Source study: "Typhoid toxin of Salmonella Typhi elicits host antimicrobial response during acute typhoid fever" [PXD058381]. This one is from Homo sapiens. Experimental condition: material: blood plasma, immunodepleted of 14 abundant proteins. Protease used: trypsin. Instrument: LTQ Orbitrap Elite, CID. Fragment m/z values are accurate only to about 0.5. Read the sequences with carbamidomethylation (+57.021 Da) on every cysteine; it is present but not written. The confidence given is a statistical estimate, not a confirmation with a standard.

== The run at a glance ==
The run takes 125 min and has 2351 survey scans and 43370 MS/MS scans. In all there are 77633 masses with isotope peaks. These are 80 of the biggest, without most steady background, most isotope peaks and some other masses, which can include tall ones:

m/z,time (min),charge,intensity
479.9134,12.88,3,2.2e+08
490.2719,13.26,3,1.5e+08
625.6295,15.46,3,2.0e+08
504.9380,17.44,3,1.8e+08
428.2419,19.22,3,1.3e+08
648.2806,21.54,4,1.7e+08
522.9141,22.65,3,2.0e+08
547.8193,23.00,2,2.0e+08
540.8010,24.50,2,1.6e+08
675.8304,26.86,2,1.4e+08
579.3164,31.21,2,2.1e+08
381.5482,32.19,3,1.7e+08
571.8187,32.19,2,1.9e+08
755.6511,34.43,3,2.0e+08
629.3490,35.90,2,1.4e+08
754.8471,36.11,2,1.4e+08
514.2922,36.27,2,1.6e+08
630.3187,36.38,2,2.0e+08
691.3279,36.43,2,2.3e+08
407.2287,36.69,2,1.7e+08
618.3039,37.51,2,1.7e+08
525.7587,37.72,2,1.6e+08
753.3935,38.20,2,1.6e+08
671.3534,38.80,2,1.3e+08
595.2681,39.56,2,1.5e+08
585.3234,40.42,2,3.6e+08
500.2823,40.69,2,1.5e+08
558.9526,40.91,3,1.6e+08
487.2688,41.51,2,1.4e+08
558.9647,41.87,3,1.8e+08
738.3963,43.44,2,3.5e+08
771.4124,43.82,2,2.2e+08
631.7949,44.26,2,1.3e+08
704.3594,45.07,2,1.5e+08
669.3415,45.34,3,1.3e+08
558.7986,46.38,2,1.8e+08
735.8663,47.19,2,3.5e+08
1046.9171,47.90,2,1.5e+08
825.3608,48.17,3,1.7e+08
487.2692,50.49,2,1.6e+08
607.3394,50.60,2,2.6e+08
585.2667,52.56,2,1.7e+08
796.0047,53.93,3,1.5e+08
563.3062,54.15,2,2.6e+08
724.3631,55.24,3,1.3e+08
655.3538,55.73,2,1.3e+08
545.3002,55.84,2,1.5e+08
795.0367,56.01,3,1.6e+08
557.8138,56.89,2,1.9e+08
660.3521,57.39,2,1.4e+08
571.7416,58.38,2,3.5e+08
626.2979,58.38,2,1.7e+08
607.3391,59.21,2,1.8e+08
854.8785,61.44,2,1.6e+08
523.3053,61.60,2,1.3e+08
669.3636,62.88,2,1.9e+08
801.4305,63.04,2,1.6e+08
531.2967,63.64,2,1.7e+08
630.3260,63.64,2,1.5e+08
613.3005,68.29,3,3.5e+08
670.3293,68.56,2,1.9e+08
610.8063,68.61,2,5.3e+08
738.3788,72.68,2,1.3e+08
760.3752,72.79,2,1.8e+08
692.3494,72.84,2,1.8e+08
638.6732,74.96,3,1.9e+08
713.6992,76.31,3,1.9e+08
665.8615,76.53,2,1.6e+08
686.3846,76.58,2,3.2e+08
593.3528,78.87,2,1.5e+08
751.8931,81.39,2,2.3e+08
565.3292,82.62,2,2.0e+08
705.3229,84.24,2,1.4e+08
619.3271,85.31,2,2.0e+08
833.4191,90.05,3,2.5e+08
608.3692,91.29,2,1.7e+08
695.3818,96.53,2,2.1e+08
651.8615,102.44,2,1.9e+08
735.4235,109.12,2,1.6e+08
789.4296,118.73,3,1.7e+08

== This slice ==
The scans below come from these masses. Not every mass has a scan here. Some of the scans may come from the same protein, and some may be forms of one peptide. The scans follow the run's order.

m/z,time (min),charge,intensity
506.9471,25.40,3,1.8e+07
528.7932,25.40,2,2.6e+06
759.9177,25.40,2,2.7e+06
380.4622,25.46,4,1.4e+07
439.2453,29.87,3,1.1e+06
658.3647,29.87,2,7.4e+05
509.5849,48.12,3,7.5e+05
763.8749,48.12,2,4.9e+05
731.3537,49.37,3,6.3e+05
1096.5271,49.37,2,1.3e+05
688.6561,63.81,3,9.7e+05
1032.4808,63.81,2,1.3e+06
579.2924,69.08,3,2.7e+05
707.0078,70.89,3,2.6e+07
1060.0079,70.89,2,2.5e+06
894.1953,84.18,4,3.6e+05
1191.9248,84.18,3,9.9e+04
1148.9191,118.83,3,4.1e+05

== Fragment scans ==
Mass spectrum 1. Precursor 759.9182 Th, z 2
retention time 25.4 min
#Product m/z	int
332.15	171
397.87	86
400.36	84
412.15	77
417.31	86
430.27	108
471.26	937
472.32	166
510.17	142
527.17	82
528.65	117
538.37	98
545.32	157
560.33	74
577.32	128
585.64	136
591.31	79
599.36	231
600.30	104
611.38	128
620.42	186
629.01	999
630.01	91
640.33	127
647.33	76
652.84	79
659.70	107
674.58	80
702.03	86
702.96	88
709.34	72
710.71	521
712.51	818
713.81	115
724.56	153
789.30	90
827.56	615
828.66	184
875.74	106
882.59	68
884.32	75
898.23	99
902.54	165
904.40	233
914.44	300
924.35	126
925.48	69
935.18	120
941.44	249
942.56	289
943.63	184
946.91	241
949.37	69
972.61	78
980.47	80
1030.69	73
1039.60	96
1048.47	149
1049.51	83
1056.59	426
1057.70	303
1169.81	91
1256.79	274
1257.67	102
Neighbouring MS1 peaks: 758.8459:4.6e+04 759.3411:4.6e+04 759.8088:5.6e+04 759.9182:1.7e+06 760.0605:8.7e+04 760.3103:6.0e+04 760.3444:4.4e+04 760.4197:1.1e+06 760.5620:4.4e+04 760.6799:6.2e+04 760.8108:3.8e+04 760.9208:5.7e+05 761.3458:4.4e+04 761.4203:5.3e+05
Assigned peaks: {"b3-H2O": 332.15, "y4": 471.26, "y4 isotope": 472.32, "b5-NH3": 560.33, "b5": 577.32, "y10++": 585.64, "y5": 599.36, "y5 isotope": 600.30, "y11++": 629.01, "y12++": 710.71, "y6": 712.51, "b7-H2O": 789.30, "y7": 827.56, "y7 isotope": 828.66, "y8": 942.56, "y8 isotope": 943.63, "b9-H2O": 1030.69, "y9-NH3": 1039.60, "b9": 1048.47, "b9 isotope": 1049.51, "y9": 1056.59, "y9 isotope": 1057.70, "y10": 1169.81, "y11": 1256.79, "y11 isotope": 1257.67}
Peptide candidates:
1. VYSLNDDLKPAKR (prob. 99%)

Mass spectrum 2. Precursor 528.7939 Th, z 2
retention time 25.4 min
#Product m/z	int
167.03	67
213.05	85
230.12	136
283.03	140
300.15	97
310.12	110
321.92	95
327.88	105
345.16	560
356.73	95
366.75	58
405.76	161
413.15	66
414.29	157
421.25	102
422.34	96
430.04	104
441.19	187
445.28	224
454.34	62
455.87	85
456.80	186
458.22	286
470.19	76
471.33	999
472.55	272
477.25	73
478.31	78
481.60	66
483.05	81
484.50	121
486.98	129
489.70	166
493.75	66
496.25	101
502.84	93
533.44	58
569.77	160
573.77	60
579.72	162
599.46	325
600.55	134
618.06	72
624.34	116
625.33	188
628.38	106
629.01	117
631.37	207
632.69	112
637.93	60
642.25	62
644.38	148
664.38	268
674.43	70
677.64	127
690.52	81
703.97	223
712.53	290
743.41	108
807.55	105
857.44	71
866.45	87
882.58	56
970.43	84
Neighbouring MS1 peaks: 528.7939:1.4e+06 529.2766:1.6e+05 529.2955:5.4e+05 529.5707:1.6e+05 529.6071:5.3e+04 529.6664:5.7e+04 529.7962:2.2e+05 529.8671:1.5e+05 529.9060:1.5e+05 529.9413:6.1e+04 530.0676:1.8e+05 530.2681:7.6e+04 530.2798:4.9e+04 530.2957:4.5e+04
Relative to scan 1, the neutral mass is about 462.25 Da lighter. The two peak together, so the shorter may have broken off the longer in the ion source. The peaks in common include that scan's y4, y5 and y6.
Assigned peaks: {"b2-NH3": 213.05, "b2": 230.12, "b3": 345.16, "y6++": 356.73, "y7++": 414.29, "b4-NH3": 441.19, "y4-NH3": 454.34, "b4": 458.22, "y4": 471.33, "y5": 599.46, "y5 isotope": 600.55, "y6": 712.53, "b8": 882.58}
Peptide candidates:
1. NDDLKPAKR (prob. 99%)

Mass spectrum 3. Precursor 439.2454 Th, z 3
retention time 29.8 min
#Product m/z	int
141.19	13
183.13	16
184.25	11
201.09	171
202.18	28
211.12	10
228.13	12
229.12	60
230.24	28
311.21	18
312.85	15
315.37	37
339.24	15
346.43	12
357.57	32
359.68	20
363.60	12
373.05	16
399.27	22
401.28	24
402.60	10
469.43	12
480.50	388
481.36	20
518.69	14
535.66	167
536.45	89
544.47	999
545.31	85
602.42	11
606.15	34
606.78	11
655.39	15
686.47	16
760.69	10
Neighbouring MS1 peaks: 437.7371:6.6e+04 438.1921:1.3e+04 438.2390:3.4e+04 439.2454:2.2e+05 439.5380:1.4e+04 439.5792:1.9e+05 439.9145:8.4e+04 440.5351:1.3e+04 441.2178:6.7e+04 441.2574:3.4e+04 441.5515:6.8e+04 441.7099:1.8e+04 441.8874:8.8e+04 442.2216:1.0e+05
Assigned peaks: {"a2": 201.09, "b2": 229.12, "y11+++": 401.28, "y9++": 480.50, "y10-H2O++ or y10-NH3++": 535.66, "y10++": 544.47}
Peptide candidates:
1. DLQAQVVESAKK (prob. 90%)

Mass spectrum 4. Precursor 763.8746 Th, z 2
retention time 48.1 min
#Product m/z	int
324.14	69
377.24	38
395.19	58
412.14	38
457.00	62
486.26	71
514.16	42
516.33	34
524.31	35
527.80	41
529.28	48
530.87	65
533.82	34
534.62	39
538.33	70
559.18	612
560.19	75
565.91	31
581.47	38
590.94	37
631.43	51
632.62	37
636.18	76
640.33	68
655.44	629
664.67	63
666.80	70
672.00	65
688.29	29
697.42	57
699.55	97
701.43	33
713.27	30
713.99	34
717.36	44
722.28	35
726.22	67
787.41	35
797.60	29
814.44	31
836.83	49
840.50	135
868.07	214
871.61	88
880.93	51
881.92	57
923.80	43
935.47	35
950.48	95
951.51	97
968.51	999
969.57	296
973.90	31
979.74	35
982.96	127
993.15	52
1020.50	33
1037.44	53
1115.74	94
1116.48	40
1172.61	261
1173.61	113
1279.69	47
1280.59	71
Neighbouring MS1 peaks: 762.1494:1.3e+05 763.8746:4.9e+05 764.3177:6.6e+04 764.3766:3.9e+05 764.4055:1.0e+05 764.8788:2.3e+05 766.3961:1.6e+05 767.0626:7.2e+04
Assigned peaks: {"y3": 377.24, "b4": 412.14, "b5": 559.18, "b5 isotope": 560.19, "y12++": 655.44, "b7": 713.27, "y6": 717.36, "y7": 814.44, "y8": 871.61, "y9-H2O": 950.48, "y9-NH3": 951.51, "y9": 968.51, "y9 isotope": 969.57, "b10-NH3": 1020.50, "b10": 1037.44, "y10": 1115.74, "y11": 1172.61, "y11 isotope": 1173.61, "b12": 1279.69}
Peptide candidates:
1. CGHGFPGPLNIETK (prob. 99%)

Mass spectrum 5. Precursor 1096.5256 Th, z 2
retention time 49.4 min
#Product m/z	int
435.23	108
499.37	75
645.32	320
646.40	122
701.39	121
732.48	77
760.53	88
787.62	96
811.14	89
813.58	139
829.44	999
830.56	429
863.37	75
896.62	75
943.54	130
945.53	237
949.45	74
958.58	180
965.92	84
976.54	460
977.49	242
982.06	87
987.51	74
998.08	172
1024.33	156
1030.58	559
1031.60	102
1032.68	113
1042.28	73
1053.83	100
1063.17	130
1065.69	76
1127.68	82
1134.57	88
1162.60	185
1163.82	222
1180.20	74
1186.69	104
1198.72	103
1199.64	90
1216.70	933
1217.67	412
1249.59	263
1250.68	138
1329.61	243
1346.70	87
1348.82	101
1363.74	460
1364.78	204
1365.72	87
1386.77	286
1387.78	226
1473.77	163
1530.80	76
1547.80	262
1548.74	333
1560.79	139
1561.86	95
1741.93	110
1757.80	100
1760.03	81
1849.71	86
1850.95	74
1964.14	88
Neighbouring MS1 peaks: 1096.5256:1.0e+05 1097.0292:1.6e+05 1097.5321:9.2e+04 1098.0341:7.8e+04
Assigned peaks: {"y3": 435.23, "y5": 645.32, "y5 isotope": 646.40, "b6-H2O": 701.39, "y6": 732.48, "y7": 829.44, "y7 isotope": 830.56, "b8": 863.37, "y8": 943.54, "b9-H2O": 958.58, "b9": 976.54, "b9 isotope": 977.49, "y17++": 982.06, "y9": 1030.58, "y9 isotope": 1031.60, "y18++": 1032.68, "a10": 1134.57, "b10": 1162.60, "y10-H2O": 1198.72, "y10": 1216.70, "y10 isotope": 1217.67, "b11": 1249.59, "b11 isotope": 1250.68, "y11": 1329.61, "b12-NH3": 1346.70, "b12": 1363.74, "b12 isotope": 1364.78, "y12": 1386.77, "y12 isotope": 1387.78, "y13": 1473.77, "b14-NH3": 1530.80, "b14": 1547.80, "y14": 1560.79, "y14 isotope": 1561.86, "b16": 1757.80}
Peptide candidates:
1. KTICESSGIWSNPSPICQK (prob. 99%)

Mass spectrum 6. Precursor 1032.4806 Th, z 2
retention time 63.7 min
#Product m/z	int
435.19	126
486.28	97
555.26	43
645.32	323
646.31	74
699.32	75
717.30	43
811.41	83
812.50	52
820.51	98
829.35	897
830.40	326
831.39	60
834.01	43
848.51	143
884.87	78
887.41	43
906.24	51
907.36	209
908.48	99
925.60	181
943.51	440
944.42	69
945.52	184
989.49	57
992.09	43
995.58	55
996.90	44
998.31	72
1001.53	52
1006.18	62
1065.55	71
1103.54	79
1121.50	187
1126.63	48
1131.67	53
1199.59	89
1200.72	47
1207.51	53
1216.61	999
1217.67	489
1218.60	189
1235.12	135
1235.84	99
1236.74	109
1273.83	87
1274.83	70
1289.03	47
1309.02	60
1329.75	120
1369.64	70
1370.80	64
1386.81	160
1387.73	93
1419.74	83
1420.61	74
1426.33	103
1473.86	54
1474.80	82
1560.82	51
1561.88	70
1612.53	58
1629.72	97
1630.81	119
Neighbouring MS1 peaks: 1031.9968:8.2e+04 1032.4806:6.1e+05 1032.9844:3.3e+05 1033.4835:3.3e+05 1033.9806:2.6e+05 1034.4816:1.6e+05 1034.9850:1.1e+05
Against scan 5, this peptide measures about 128.09 Da lighter. Recurring here: scan 5's y5, y7, y8, y10, y11, y12, y13 and y14. Shifted by that mass: scan 5's b9 to 848.51 (b8 here), b11 to 1121.50 (b10 here), b14 to 1419.74 (b13 here), b16 to 1629.72 (b15 here).
Assigned peaks: {"y3": 435.19, "b4-H2O": 486.28, "y5": 645.32, "y5 isotope": 646.31, "b7-H2O": 717.30, "y7-H2O": 811.41, "a8": 820.51, "y7": 829.35, "y7 isotope": 830.40, "b8": 848.51, "y16++ or y8-H2O": 925.60, "y8": 943.51, "y8 isotope": 944.42, "b10-H2O": 1103.54, "b10": 1121.50, "y10-NH3": 1199.59, "y10-NH3 isotope": 1200.72, "a11": 1207.51, "y10": 1216.61, "y10 isotope": 1217.67, "y11": 1329.75, "y12-NH3": 1369.64, "y12-NH3 isotope": 1370.80, "y12": 1386.81, "y12 isotope": 1387.73, "b13": 1419.74, "b13 isotope": 1420.61, "y13": 1473.86, "y14": 1560.82, "b15": 1629.72, "b15 isotope": 1630.81}
Peptide candidates:
1. TICESSGIWSNPSPICQK (prob. 99%)

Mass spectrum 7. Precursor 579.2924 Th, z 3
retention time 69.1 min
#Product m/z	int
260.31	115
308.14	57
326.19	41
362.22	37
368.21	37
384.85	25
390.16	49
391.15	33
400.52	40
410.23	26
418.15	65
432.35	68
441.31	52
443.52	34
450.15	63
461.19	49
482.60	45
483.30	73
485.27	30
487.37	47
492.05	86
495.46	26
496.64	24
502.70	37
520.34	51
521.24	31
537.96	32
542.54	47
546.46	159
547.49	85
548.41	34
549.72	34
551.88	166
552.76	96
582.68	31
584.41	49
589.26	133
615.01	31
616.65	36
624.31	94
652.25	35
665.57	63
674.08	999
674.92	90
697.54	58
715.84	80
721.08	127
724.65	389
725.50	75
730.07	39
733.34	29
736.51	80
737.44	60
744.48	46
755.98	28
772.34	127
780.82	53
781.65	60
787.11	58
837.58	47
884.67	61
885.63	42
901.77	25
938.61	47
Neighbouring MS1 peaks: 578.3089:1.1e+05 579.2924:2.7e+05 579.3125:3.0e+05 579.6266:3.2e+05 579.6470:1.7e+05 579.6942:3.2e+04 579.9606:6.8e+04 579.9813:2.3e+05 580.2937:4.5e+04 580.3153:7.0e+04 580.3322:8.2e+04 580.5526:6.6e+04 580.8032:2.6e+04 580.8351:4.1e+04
Assigned peaks: {"a3": 362.22, "y8++ or b8-NH3++": 492.05, "y5": 624.31, "y11++ or b11++": 674.08, "y12-NH3++ or y12-H2O++": 715.84, "y12++": 724.65, "y13-H2O++ or y13-NH3++": 772.34}
Peptide candidates:
1. [Formyl]-M[Oxidation]LTPEHVFIHPGWK (prob. 90%)

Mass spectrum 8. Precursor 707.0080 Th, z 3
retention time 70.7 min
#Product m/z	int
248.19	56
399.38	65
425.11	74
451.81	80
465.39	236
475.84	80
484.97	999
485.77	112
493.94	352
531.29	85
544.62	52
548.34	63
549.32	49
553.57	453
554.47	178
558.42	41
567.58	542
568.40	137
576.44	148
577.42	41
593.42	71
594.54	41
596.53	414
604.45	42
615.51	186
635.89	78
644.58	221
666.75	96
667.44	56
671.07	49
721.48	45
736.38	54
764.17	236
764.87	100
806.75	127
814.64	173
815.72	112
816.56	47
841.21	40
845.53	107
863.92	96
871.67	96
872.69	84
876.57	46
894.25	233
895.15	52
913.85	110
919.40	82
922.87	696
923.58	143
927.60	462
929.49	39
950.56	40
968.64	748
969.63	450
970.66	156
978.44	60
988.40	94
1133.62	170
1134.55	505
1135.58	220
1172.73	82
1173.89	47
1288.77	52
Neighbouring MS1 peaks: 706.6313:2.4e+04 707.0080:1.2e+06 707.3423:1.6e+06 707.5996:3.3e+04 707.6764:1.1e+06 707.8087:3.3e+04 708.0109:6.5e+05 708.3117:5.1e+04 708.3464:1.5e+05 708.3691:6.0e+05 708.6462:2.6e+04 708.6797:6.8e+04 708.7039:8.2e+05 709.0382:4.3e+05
Against scan 4, this peptide measures about 592.27 Da heavier. The peaks in common include that scan's y7, y9 and y11.
Assigned peaks: {"y9-H2O++": 475.84, "y9++": 484.97, "b9-H2O++": 493.94, "b10++": 576.44, "b5": 593.42, "y16+++": 596.53, "y5": 604.45, "y17+++": 615.51, "b6-NH3": 736.38, "y14++": 764.17, "y7": 814.64, "y7 isotope": 815.72, "y15++": 845.53, "y8 or b16++": 871.67, "y16++": 894.25, "a8": 919.40, "y17++": 922.87, "b17-H2O++": 927.60, "b8-H2O": 929.49, "y9-H2O": 950.56, "y9": 968.64, "y9 isotope": 969.63, "y11": 1172.73, "y11 isotope": 1173.89}
Peptide candidates:
1. QFGPYCGHGFPGPLNIETK (prob. 99%)

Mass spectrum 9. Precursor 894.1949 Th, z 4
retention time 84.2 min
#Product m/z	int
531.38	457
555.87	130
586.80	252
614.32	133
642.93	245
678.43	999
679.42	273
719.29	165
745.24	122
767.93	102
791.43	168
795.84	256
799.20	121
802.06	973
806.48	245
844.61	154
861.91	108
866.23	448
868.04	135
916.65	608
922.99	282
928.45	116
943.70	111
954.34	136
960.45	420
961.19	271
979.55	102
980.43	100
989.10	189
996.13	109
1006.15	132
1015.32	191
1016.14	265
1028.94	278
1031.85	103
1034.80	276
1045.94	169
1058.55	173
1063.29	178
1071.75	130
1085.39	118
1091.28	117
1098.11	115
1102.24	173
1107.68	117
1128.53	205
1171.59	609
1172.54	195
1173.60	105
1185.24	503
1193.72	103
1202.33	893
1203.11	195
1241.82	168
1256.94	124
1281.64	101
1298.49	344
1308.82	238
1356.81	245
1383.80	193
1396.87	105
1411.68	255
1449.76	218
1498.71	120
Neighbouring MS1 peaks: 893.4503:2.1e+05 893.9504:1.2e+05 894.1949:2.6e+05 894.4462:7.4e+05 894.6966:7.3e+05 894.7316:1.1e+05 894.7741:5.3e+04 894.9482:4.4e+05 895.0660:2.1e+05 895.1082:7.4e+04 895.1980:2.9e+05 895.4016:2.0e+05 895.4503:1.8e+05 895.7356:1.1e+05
Assigned peaks: {"y5": 531.38, "y6": 678.43, "y6 isotope": 679.42, "y7": 791.43, "y22+++": 802.06, "b23+++": 866.23, "y9": 979.55, "y18++": 989.10, "y19++": 1045.94, "b9": 1058.55, "b19++ or b29+++": 1063.29, "b10": 1171.59, "b10 isotope": 1172.54, "b21++": 1185.24, "y22++": 1202.33, "b23++": 1298.49, "y13": 1449.76}
Peptide candidates:
1. LKCQPVDCGIPESIENGKVEDPESTLFGSVIR (prob. 90%)

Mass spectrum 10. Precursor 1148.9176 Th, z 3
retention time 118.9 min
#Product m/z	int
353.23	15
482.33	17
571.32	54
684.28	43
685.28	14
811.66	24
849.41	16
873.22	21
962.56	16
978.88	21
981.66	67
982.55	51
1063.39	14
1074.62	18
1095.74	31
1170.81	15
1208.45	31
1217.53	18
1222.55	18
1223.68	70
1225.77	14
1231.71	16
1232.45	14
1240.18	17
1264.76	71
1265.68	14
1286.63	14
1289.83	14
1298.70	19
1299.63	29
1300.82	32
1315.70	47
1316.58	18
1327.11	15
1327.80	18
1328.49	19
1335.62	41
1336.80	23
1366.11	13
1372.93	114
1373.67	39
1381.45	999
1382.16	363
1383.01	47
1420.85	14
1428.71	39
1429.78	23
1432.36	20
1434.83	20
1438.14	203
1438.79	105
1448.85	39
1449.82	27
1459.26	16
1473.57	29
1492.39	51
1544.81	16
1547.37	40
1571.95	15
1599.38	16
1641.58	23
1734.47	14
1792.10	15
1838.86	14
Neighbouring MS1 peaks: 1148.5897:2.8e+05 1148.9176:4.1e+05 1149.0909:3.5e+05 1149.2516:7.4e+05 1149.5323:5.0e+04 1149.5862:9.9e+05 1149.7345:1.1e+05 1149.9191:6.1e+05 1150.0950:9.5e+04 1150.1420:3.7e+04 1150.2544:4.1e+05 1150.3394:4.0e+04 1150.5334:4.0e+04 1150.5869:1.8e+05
Assigned peaks: {"b5": 571.32, "b6": 684.28, "b6 isotope": 685.28, "y12": 1264.76, "y12 isotope": 1265.68, "y26++": 1381.45, "y27-H2O++": 1428.71, "y14": 1434.83, "y27++": 1438.14, "y28++": 1473.57, "b28++": 1492.39}
Peptide candidates:
1. [Gln->pyro-Glu]-QLQFALPDSLTTWEIQGVGISNTGICVADTVK (prob. 90%)

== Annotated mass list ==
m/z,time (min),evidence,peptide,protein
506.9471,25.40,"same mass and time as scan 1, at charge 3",VYSLNDDLKPAKR,C5
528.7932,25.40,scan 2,NDDLKPAKR,C5
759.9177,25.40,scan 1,VYSLNDDLKPAKR,C5
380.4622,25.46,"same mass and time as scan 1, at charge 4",VYSLNDDLKPAKR,C5
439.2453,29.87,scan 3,DLQAQVVESAKK,"spg of Streptococcus sp., a contaminant"
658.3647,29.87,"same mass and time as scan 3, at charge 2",DLQAQVVESAKK,"spg of Streptococcus sp., a contaminant"
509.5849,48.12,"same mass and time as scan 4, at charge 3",CGHGFPGPLNIETK,C1S
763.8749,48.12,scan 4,CGHGFPGPLNIETK,C1S
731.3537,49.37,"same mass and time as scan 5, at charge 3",KTICESSGIWSNPSPICQK,SELL
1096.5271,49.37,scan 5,KTICESSGIWSNPSPICQK,SELL
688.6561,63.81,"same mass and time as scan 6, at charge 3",TICESSGIWSNPSPICQK,SELL
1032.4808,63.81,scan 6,TICESSGIWSNPSPICQK,SELL
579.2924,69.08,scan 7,[Formyl]-M[Oxidation]LTPEHVFIHPGWK,C1S
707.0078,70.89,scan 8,QFGPYCGHGFPGPLNIETK,C1S
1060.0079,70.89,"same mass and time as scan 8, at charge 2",QFGPYCGHGFPGPLNIETK,C1S
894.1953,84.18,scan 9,LKCQPVDCGIPESIENGKVEDPESTLFGSVIR,C1S
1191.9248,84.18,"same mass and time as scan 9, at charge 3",LKCQPVDCGIPESIENGKVEDPESTLFGSVIR,C1S
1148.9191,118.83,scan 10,[Gln->pyro-Glu]-QLQFALPDSLTTWEIQGVGISNTGICVADTVK,C5

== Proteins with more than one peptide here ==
- Scans 1, 2 and 10: 3 peptides of Complement C5 (C5, P01031). These scans cover residues 145-157 and 785-816 of its 1676 residues.
- Scans 4, 7, 8 and 9: 4 peptides of Complement C1s subcomponent (C1S, P09871). These scans cover residues 246-264, 352-383 and 502-515 of its 688 residues.
- Scans 5 and 6: 2 peptides of L-selectin (SELL, P14151). These scans cover residues 300-318 of its 372 residues.